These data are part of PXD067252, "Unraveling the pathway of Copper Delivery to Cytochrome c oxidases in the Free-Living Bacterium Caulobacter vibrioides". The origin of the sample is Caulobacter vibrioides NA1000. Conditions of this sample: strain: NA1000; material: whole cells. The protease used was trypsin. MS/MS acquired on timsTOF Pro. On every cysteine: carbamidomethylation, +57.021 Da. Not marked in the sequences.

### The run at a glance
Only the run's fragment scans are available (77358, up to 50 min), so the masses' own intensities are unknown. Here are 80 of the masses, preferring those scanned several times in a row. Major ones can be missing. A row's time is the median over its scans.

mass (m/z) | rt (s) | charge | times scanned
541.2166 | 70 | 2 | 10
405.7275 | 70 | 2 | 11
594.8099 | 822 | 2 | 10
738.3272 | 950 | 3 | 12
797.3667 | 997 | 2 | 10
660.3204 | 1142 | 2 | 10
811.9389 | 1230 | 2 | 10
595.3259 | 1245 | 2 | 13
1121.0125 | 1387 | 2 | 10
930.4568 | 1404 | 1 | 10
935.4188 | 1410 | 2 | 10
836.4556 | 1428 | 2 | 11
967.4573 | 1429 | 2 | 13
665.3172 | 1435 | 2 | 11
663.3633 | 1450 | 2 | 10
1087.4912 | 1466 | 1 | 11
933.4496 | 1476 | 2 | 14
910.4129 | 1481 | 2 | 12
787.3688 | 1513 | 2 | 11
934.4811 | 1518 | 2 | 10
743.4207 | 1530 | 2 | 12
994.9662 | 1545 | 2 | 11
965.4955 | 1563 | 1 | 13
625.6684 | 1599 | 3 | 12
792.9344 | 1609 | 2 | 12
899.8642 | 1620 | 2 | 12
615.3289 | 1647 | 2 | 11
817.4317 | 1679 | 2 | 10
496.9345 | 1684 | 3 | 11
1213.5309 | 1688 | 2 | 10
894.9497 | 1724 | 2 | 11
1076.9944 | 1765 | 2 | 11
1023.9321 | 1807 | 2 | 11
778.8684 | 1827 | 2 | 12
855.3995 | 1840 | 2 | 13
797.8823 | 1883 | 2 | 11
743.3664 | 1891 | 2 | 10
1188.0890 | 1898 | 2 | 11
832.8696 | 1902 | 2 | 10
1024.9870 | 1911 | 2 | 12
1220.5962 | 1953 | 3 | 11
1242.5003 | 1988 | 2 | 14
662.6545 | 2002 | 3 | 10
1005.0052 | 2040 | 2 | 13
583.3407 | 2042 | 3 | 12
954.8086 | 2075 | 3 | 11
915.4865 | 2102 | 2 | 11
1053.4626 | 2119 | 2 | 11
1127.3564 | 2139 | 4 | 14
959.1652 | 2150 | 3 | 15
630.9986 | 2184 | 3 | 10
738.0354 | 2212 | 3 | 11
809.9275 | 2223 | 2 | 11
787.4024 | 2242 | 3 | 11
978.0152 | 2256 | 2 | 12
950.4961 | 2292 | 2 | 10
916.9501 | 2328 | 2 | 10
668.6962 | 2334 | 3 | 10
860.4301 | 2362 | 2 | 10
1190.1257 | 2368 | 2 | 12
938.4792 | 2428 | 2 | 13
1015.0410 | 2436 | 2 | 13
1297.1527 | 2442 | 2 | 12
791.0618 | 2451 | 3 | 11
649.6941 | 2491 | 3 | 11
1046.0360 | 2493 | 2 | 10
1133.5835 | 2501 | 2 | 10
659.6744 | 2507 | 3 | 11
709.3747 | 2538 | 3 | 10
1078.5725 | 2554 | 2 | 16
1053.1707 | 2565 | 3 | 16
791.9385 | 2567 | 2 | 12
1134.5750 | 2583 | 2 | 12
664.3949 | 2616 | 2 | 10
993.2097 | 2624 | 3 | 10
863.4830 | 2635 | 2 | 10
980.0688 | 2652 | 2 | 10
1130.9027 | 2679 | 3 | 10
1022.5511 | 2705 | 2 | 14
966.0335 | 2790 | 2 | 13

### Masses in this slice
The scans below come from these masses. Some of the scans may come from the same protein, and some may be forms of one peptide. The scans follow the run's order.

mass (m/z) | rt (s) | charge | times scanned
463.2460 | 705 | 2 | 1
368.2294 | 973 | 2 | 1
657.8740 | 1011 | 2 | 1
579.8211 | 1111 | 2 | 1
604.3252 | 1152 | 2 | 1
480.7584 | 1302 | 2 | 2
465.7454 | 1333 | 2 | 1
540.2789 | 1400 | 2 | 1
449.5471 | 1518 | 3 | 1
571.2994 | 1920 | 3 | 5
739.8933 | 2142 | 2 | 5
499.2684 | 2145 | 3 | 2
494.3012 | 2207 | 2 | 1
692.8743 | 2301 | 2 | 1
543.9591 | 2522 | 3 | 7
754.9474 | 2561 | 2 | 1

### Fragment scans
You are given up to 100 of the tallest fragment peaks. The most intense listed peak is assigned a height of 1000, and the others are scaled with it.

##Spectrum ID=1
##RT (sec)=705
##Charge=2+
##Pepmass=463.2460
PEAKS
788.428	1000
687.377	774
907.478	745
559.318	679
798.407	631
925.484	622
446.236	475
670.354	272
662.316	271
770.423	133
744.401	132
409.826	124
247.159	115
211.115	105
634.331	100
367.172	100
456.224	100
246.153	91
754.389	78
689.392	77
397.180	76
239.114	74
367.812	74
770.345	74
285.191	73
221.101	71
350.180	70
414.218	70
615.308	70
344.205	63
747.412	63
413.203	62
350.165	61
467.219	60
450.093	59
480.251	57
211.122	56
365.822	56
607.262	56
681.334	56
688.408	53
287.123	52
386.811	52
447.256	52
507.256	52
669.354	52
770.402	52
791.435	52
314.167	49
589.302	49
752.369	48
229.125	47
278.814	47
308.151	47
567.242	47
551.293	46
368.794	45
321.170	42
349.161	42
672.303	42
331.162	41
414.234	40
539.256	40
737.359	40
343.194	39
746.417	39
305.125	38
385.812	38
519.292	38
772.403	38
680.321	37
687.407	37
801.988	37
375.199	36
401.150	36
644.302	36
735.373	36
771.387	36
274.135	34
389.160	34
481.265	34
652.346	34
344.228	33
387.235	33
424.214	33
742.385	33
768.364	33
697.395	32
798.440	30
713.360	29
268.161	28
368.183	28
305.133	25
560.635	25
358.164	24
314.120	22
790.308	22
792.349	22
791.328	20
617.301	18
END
Peak labels: 211.122 is a2, 221.101 is b2-H2O, 239.114 is b2, 246.153 is y2, 349.161 is b3-H2O, 367.172 is b3, 375.199 is y3, 414.234 is int. TQIA, 446.236 is y4, 480.251 is b4, 551.293 is b5, 559.318 is y5, 662.316 is b6-H2O, 670.354 is y6-NH3, 687.377 is y6, 770.423 is y7-H2O, 788.428 is y7, 925.484 is p
Leading candidate: HTQIAEAR
Certainty: near certain
Source protein: Flagellar L-ring protein (flgH, P22606)

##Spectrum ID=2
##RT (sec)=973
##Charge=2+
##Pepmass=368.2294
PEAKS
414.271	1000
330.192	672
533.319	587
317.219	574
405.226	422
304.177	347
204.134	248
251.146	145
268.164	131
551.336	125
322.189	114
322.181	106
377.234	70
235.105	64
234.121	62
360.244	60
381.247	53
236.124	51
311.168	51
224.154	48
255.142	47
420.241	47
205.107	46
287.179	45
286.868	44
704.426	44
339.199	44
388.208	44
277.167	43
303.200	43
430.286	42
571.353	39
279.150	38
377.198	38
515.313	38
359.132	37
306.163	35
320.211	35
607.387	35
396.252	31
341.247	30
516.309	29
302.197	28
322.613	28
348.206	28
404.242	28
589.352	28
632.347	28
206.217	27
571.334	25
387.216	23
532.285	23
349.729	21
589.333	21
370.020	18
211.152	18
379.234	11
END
Peak labels: 204.134 is y2, 304.177 is b3-H2O, 317.219 is y3, 322.189 is b3, 348.206 is int. IHP, 405.226 is int. HPLG, 414.271 is y4, 551.336 is y5, 571.334 is b6-H2O, 589.352 is b6
Leading candidate: AIHPLGK
Certainty: very likely
Source protein: glutathione transferase (CCNA_02936, A0A0H3CAC6)

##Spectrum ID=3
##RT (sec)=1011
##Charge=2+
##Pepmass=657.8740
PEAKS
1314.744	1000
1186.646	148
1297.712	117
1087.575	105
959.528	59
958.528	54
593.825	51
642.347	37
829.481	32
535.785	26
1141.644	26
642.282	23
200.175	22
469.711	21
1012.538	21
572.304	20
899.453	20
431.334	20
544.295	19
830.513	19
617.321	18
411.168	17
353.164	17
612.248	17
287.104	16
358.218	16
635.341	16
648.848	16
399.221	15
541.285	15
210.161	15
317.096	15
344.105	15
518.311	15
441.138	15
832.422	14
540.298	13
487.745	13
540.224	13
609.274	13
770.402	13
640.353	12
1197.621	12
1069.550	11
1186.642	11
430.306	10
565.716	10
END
Peak labels: 200.175 is a2, 210.161 is b2-H2O, 535.785 is y9-NH3^2, 544.295 is y9^2, 593.825 is y10^2, 642.347 is b6, 770.402 is b7, 829.481 is y7, 899.453 is b8, 958.528 is y8, 959.528 is y8 M+1, 1012.538 is b9, 1069.550 is y9-H2O, 1087.575 is y9, 1186.642 is y10, 1314.744 is p
Leading candidate: KVEEGVQELKR
Certainty: near certain
Source protein: Zinc metalloprotease (CCNA_01955, A0A0H3C7U4)

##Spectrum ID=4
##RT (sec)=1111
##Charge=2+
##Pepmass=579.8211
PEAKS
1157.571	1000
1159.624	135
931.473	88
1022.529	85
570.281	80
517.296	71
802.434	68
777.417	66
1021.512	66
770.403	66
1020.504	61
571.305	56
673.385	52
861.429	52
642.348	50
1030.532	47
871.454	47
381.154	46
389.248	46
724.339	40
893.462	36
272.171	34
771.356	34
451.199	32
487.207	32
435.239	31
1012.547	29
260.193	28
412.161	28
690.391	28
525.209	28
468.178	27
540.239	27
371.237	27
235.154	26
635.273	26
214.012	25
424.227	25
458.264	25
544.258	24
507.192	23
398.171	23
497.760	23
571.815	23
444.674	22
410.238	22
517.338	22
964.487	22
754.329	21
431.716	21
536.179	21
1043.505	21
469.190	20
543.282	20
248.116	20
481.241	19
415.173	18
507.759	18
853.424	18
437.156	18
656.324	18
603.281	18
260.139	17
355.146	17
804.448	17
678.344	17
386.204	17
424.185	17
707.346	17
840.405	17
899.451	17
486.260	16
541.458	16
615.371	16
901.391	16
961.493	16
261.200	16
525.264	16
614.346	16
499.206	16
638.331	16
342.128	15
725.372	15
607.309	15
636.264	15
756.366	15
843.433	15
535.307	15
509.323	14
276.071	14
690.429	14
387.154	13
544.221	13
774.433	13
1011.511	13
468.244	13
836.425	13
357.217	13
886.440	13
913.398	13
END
Relative to scan 3, this peptide measures about 156.11 Da lighter. Recurring here: that scan's b6, b7, b8 and b9. Shifted by that mass: that scan's y7 to 673.385 (y6 here), y8 to 802.434 (y7 here), y9 to 931.473 (y8 here), y10 to 1030.532 (y9 here).
Peak labels: 260.193 is y2, 357.217 is b3, 458.264 is a4, 468.244 is b4-H2O, 486.260 is b4, 497.760 is b9-H2O^2, 517.296 is y4, 525.264 is b5-H2O, 543.282 is b5, 571.305 is p-NH3^2, 642.348 is b6, 673.385 is y6, 770.403 is b7, 802.434 is y7, 871.454 is a8, 899.451 is b8, 931.473 is y8, 1012.547 is b9, 1030.532 is y9
Leading candidate: KVEEGVQELK
Certainty: near certain
Source protein: Zinc metalloprotease (CCNA_01955, A0A0H3C7U4)
Looks chimeric with: HGADSGVVYPR, 2+, precursor 579.29. Ions: 272.171 is y2, 381.154 is b4, 435.239 is y3, 525.209 is b6, 690.391 is y6

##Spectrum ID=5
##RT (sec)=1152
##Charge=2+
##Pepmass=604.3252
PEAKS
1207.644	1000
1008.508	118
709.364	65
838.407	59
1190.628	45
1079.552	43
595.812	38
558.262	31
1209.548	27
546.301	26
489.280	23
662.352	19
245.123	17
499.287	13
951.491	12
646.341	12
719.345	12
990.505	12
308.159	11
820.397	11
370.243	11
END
Peak labels: 245.123 is y2-NH3, 370.243 is b4, 489.280 is y4, 499.287 is b5, 546.301 is y5, 595.812 is p-NH3^2, 662.352 is b6, 709.364 is y6, 820.397 is y7-H2O, 838.407 is y7, 951.491 is y8, 990.505 is y9-H2O, 1008.508 is y9, 1079.552 is y10, 1207.644 is p
Leading candidate: KAGLEYGQVSR
Certainty: near certain
Source protein: GumN superfamily protein (CCNA_00733, A0A0H3C5F2)

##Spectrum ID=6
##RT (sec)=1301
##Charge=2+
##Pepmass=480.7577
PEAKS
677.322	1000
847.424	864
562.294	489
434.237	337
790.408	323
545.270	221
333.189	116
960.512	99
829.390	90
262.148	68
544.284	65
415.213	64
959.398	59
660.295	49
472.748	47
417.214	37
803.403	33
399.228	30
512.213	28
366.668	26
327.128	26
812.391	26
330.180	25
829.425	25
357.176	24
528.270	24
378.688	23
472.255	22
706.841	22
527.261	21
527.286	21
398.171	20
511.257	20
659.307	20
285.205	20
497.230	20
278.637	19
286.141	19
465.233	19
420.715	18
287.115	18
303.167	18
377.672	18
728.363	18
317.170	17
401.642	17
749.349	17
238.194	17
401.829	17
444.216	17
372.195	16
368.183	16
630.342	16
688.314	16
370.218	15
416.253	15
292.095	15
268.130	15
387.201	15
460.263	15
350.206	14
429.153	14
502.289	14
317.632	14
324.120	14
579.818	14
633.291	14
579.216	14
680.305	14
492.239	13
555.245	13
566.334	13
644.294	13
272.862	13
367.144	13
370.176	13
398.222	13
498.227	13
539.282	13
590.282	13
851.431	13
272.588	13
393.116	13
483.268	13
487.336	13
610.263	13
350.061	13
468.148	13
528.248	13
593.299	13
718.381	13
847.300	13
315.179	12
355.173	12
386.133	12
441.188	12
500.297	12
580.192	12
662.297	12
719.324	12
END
Peak labels: 262.148 is y2, 286.141 is int. GLD, 315.179 is y3-H2O, 333.189 is y3, 357.176 is int. LDQ, 399.228 is b4, 415.213 is y8-H2O^2, 417.214 is y4-NH3, 434.237 is y4, 527.286 is b5, 544.284 is y5-H2O, 545.270 is y5-NH3, 562.294 is y5, 659.307 is y6-H2O, 660.295 is y6-NH3, 677.322 is y6, 790.408 is y7, 829.425 is y8-H2O, 847.424 is y8, 960.512 is p
Leading candidate: LGLDQTASR
Certainty: near certain
Source protein: ABC-type polysaccharide/polyol phosphate export system, permease component (CCNA_00671, A0A0H3C603)

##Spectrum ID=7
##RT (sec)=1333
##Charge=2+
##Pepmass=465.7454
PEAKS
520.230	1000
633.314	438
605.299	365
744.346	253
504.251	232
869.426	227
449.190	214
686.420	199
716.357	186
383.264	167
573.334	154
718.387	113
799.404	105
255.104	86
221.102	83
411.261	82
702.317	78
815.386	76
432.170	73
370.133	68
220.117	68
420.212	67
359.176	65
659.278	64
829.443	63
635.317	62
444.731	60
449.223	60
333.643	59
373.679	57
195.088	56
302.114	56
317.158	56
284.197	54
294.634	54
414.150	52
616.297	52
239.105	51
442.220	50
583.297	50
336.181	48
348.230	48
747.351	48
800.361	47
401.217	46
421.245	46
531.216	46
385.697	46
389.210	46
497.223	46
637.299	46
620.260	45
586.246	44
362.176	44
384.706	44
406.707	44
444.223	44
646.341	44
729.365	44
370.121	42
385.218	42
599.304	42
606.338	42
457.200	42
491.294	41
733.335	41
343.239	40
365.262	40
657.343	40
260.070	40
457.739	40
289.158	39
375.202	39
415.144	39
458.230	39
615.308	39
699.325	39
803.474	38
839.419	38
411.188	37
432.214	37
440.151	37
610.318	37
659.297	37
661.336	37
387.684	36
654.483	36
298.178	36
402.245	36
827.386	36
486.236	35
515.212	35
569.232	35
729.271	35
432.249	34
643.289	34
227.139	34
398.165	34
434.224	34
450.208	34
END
Peak labels: 289.158 is y2, 298.178 is b3, 317.158 is y5^2, 383.264 is a4, 406.707 is y7-NH3^2, 411.261 is b4, 432.170 is y3-NH3, 449.190 is y3, 520.230 is y4, 616.297 is y5-NH3, 633.314 is y5, 699.325 is y6-NH3, 716.357 is y6, 829.443 is y7
Leading candidate: TLT(-18.01)IACNR
Certainty: very likely
Source protein: DUF2948 domain-containing protein (CCNA_02434, A0A0H3CAM6)

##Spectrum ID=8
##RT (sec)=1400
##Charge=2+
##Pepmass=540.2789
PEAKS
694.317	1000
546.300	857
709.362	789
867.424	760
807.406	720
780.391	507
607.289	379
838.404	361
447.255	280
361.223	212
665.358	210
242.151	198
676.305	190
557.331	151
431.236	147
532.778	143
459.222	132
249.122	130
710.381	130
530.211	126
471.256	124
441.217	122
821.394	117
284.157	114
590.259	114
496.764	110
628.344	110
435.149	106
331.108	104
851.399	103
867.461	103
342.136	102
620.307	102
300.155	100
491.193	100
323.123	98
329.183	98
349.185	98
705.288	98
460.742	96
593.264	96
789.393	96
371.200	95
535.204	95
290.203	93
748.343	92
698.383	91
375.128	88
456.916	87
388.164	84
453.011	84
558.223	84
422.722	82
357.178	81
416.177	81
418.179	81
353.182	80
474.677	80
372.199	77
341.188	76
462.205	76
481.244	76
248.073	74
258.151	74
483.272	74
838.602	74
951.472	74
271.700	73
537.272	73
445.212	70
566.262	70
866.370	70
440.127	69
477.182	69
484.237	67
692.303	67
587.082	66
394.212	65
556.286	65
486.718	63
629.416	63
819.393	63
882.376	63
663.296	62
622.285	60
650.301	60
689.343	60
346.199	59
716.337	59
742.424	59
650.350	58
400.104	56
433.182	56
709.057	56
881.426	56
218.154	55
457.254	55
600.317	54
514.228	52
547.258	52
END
Against scan 5, the neutral mass is about 128.09 Da lighter. Recurring here: scan 5's y5, y6 and y7. Moved by the same mass: scan 5's b4 to 242.151 (b3 here).
Peak labels: 242.151 is b3, 353.182 is b4-H2O, 361.223 is y3, 546.300 is y5, 709.362 is y6, 838.404 is y7
Leading candidate: AGLEYGQVSR
Certainty: near certain
Source protein: GumN superfamily protein (CCNA_00733, A0A0H3C5F2)

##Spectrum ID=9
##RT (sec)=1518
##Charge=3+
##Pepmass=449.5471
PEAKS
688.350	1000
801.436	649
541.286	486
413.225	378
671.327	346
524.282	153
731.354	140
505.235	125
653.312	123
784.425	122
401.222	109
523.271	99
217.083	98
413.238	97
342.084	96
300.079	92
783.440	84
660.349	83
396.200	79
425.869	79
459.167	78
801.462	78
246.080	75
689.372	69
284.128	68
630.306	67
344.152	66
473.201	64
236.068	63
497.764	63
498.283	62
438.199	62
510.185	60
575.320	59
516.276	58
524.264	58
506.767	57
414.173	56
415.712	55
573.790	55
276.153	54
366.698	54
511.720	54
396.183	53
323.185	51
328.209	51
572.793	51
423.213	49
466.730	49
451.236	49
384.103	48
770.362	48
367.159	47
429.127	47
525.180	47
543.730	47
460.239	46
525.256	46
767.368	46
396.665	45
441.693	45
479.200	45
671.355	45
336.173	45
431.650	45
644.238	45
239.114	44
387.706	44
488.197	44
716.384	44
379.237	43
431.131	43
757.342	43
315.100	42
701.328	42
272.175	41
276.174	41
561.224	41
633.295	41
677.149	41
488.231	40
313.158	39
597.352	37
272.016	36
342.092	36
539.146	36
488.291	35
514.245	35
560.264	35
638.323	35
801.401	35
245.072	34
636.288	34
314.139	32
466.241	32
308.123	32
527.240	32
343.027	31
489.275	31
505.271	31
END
Peak labels: 239.114 is int. HT, 300.079 is b3-H2O, 336.173 is y5-NH3^2, 396.200 is y3-NH3, 401.222 is y6^2, 413.225 is y3, 429.127 is b4-H2O, 506.767 is y8-NH3^2, 523.271 is y4-H2O, 524.264 is y4-NH3, 527.240 is b9-H2O^2, 541.286 is y4, 572.793 is y9^2, 630.306 is y10^2, 671.327 is y5-NH3, 688.350 is y5, 801.436 is y6
Leading candidate: SDDEVIFQHTR
Certainty: near certain
Source protein: Glutamate--tRNA ligase (gltX, Q9A721)

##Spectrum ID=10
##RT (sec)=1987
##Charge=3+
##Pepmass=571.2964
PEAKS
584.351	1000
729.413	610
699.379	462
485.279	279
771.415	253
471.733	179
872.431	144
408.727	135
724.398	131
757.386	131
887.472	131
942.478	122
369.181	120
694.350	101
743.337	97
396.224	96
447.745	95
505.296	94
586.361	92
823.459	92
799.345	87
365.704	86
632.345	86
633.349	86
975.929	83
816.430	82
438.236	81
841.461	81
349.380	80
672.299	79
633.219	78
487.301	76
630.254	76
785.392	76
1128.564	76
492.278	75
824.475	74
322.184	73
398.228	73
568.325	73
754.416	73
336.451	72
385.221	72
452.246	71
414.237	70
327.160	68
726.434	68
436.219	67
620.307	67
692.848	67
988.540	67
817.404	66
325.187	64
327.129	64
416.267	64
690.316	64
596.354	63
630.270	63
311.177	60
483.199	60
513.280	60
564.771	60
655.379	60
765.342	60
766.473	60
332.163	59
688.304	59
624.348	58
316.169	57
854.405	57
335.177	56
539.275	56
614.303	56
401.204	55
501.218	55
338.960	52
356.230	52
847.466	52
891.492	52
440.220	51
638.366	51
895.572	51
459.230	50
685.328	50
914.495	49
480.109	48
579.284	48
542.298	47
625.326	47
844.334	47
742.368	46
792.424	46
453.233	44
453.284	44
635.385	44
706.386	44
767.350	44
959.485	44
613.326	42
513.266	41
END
Peak labels: 396.224 is b4-H2O, 414.237 is b4, 416.267 is y4, 436.219 is b8^2, 447.745 is y10-H2O^2, 471.733 is b9^2, 487.301 is y5, 564.771 is b11^2, 584.351 is y6, 614.303 is b6, 699.379 is y7, 841.461 is y9, 854.405 is b8-NH3, 942.478 is b9
Leading candidate: LKGDEAWAAADPALAGR
Certainty: near certain
Source protein: GumN superfamily protein (CCNA_00733, A0A0H3C5F2)

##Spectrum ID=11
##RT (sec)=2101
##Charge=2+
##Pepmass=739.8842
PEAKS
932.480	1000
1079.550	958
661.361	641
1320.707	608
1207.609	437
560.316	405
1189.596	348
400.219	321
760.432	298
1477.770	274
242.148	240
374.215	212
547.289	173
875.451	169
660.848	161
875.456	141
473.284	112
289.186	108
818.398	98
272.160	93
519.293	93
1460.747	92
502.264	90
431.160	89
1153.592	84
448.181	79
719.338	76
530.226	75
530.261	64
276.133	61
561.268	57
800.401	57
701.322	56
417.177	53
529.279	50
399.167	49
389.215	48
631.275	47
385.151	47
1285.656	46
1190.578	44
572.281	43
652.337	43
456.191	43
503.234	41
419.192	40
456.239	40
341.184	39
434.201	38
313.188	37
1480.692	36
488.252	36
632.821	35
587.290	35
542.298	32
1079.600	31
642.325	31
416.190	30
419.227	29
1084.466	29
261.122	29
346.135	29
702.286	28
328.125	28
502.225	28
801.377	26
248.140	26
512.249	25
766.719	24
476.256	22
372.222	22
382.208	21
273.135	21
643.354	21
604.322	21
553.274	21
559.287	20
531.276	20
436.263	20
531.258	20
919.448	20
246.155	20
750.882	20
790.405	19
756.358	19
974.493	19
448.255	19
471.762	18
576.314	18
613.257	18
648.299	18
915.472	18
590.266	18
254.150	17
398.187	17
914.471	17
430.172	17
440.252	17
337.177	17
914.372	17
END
Peak labels: 246.155 is y2, 248.140 is int. QF-CO, 254.150 is b3-H2O, 272.160 is b3, 276.133 is int. QF, 313.188 is int. ALQ, 372.222 is a4, 374.215 is y3, 382.208 is b4-H2O, 389.215 is int. LQF, 400.219 is b4, 419.192 is int. FGDV, 448.181 is int. QFGD, 473.284 is y4, 519.293 is a5, 529.279 is b5-H2O, 530.261 is b5-NH3, 531.276 is y10-H2O^2, 542.298 is y5-H2O, 547.289 is b5, 560.316 is y5, 587.290 is b6-NH3, 643.354 is y6-H2O, 652.337 is y12-NH3^2, 660.848 is y12^2, 661.361 is y6, 701.322 is b7-H2O, 719.338 is b7, 760.432 is y7, 790.405 is a8, 800.401 is b8-H2O, 801.377 is b8-NH3, 818.398 is b8, 875.456 is y8, 914.471 is y9-H2O, 915.472 is y9-H2O M+1, 919.448 is b9, 932.480 is y9, 1079.550 is y10, 1189.596 is y11-H2O, 1190.578 is y11-NH3, 1207.609 is y11, 1320.707 is y12
Leading candidate: SALQFGDVTSVQAR
Certainty: near certain
Source protein: DUF2948 domain-containing protein (CCNA_02434, A0A0H3CAM6)

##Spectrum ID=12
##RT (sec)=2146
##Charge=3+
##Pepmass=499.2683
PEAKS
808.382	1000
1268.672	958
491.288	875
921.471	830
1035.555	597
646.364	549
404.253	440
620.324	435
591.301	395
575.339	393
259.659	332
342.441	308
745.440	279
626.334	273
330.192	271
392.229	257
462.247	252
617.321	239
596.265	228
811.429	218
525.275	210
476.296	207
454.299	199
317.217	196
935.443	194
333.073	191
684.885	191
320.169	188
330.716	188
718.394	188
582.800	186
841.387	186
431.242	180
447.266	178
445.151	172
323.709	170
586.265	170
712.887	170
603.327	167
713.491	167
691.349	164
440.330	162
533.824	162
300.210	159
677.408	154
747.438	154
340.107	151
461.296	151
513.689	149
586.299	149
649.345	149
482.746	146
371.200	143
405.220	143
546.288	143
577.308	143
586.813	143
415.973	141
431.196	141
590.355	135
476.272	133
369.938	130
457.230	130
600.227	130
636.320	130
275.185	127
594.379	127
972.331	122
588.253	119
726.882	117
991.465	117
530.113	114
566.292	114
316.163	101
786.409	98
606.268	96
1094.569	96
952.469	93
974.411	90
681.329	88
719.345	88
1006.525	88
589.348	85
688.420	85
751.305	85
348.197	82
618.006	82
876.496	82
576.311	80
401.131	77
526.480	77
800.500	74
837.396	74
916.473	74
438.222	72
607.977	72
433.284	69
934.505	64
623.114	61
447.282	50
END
Peak labels: 317.217 is y3, 404.253 is y4, 431.196 is int. LGME, 462.247 is b5, 491.288 is y5, 575.339 is b6, 577.308 is y11-H2O^2, 586.299 is y11^2, 620.324 is y6, 626.334 is y12-NH3^2, 688.420 is b7, 712.887 is y14^2, 745.440 is b8, 808.382 is y8, 921.471 is y9, 1268.672 is y12
Leading candidate: AGVPHLLGMESSLGK
Certainty: near certain
Source protein: Flagellar L-ring protein (flgH, P22606)

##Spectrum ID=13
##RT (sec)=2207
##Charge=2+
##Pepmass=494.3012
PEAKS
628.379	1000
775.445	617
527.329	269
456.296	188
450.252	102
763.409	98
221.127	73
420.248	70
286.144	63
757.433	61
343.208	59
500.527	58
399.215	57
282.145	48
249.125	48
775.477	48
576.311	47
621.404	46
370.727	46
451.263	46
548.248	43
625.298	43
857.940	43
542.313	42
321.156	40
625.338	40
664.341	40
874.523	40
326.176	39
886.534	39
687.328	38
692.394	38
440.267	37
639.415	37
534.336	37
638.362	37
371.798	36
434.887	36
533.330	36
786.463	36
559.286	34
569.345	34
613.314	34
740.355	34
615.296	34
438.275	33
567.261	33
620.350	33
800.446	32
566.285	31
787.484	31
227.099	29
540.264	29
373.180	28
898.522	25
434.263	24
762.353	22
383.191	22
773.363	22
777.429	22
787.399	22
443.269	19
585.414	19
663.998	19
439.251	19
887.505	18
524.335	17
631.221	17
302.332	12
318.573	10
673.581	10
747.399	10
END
Peak labels: 221.127 is int. FT-CO, 249.125 is int. FT, 343.208 is y3, 443.269 is b4-H2O, 456.296 is y4, 527.329 is y5, 628.379 is y6, 757.433 is y7-H2O, 775.445 is y7, 874.523 is y8
Leading candidate: LVFTALPAR
Certainty: near certain
Source protein: glutathione transferase (CCNA_02936, A0A0H3CAC6)

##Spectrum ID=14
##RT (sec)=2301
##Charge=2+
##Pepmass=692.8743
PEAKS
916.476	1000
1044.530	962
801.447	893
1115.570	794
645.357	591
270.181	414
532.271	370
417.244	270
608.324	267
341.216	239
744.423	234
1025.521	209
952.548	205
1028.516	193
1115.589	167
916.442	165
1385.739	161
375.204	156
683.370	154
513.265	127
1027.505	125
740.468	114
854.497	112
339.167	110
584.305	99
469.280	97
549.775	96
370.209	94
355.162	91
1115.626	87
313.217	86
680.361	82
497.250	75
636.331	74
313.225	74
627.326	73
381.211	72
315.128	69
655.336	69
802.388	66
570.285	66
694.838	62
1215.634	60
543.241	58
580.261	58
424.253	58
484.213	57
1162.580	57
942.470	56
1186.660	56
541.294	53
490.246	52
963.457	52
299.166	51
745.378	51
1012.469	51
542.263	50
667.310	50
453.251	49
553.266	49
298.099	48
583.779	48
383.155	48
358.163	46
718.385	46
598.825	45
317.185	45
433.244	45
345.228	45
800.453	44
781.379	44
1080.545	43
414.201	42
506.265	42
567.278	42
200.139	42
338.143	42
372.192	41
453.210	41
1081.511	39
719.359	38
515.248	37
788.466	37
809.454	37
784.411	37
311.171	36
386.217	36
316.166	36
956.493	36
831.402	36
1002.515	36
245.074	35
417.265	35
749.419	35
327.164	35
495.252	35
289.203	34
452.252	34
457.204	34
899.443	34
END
Peak labels: 245.074 is int. DE, 270.181 is b3, 313.225 is a4, 315.128 is int. AQD, 341.216 is b4, 358.163 is int. LDE, 414.201 is int. VAQD, 417.244 is y3, 452.252 is b5-NH3, 469.280 is b5, 515.248 is y4-NH3, 532.271 is y4, 549.775 is y10-NH3^2, 567.278 is b6-NH3, 584.305 is b6, 598.825 is y11-H2O^2, 645.357 is y5, 744.423 is y6, 784.411 is y7-NH3, 801.447 is y7, 899.443 is y8-NH3, 916.476 is y8, 1027.505 is y9-NH3, 1044.530 is y9, 1115.570 is y10
Leading candidate: GLVAQDGVLDELR
Certainty: near certain
Source protein: GumN superfamily protein (CCNA_00733, A0A0H3C5F2)

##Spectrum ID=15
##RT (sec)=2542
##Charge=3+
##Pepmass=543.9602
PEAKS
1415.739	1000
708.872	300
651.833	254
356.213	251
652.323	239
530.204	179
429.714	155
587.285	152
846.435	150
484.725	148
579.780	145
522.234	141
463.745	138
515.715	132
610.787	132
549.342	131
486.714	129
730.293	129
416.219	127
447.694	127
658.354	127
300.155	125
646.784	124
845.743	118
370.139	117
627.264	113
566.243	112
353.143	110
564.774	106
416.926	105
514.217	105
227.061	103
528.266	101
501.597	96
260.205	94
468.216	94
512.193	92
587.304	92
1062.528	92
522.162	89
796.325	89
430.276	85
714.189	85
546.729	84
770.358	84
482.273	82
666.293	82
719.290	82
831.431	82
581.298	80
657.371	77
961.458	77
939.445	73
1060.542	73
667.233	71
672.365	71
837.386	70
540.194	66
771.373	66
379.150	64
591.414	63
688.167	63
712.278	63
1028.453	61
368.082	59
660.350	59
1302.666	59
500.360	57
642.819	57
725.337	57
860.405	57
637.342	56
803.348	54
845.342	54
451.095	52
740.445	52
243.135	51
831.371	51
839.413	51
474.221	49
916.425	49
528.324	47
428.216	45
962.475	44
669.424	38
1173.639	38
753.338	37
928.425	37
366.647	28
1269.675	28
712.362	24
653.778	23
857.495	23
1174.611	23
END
Peak labels: 512.193 is int. VDHC, 549.342 is y5, 587.304 is y10^2, 642.819 is y11-H2O^2, 651.833 is y11^2, 669.424 is b6, 846.435 is y7, 961.458 is y8, 1060.542 is y9, 1173.639 is y10, 1302.666 is y11, 1415.739 is y12
Leading candidate: TILELVDHCAFALK
Certainty: near certain
Source protein: Glutamate--tRNA ligase (gltX, Q9A721)

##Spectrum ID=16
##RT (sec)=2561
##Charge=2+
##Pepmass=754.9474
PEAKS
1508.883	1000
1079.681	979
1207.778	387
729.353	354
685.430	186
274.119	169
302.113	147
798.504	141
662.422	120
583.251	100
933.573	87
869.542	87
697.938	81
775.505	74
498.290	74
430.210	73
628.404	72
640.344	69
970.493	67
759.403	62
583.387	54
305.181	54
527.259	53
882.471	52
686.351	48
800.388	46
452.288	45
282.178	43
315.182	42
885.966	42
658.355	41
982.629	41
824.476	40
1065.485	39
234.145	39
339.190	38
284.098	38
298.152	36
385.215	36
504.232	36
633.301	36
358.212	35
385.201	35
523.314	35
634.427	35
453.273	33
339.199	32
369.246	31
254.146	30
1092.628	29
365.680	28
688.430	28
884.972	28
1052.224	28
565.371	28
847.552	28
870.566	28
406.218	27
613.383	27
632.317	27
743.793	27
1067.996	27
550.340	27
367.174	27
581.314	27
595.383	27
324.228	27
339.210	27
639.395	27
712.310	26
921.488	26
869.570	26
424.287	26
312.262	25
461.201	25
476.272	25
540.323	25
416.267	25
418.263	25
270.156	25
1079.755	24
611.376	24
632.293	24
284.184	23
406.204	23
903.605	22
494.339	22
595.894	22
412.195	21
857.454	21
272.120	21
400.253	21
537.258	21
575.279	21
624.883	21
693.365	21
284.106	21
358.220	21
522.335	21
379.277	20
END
Peak labels: 234.145 is y2, 274.119 is a2, 284.106 is b2-H2O, 302.113 is b2, 305.181 is y3, 315.182 is int. WK, 324.228 is int. PLI, 400.253 is y4-H2O, 412.195 is b3-H2O, 418.263 is y4, 430.210 is b3, 452.288 is int. PLALG, 527.259 is b4, 595.383 is y12-H2O^2, 611.376 is y6-NH3, 628.404 is y6, 640.344 is b5, 685.430 is y7, 688.430 is y13-H2O^2, 693.365 is b6-H2O, 798.504 is y8, 824.476 is b7, 869.542 is y9, 982.629 is y10, 1079.681 is y11, 1207.778 is y12, 1508.883 is p
Leading candidate: DWKPLALGPLIASK
Certainty: near certain
Source protein: GumN superfamily protein (CCNA_00733, A0A0H3C5F2)

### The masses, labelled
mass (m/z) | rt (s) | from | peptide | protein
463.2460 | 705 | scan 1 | HTQIAEAR | flgH
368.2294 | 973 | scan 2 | AIHPLGK | glutathione transferase (A0A0H3CAC6)
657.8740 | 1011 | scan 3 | KVEEGVQELKR | Zinc metalloprotease (A0A0H3C7U4)
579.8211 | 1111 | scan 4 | KVEEGVQELK | Zinc metalloprotease (A0A0H3C7U4)
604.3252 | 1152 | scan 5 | KAGLEYGQVSR | GumN superfamily protein (A0A0H3C5F2)
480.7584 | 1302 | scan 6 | LGLDQTASR | ABC-type polysaccharide/polyol phosphate export system, permease component (A0A0H3C603)
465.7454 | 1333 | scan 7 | TLT(-18.01)IACNR | DUF2948 domain-containing protein (A0A0H3CAM6)
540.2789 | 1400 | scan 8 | AGLEYGQVSR | GumN superfamily protein (A0A0H3C5F2)
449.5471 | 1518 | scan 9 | SDDEVIFQHTR | gltX
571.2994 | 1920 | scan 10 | LKGDEAWAAADPALAGR | GumN superfamily protein (A0A0H3C5F2)
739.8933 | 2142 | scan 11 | SALQFGDVTSVQAR | DUF2948 domain-containing protein (A0A0H3CAM6)
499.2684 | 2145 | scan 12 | AGVPHLLGMESSLGK | flgH
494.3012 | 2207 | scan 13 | LVFTALPAR | glutathione transferase (A0A0H3CAC6)
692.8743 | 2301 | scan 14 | GLVAQDGVLDELR | GumN superfamily protein (A0A0H3C5F2)
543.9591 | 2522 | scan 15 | TILELVDHCAFALK | gltX
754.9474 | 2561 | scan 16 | DWKPLALGPLIASK | GumN superfamily protein (A0A0H3C5F2)

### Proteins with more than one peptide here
- Scans 1 and 12: 2 peptides of Flagellar L-ring protein (flgH, P22606). These scans cover residues 110-124 and 209-216 of its 244 residues.
- Scans 2 and 13: 2 peptides of glutathione transferase (CCNA_02936, A0A0H3CAC6). These scans cover residues 46-52 and 113-121 of its 220 residues.
- Scans 3 and 4: 2 peptides of Zinc metalloprotease (CCNA_01955, A0A0H3C7U4). These scans cover residues 368-378 of its 473 residues.
- Scans 5, 8, 10, 14 and 16: 5 peptides of GumN superfamily protein (CCNA_00733, A0A0H3C5F2). These scans cover residues 108-124, 142-155, 159-169 and 289-301 of its 312 residues.
- Scans 7 and 11: 2 peptides of DUF2948 domain-containing protein (CCNA_02434, A0A0H3CAM6). These scans cover residues 43-50 and 66-79 of its 146 residues.
- Scans 9 and 15: 2 peptides of Glutamate--tRNA ligase (gltX, Q9A721). These scans cover residues 74-84 and 358-371 of its 470 residues.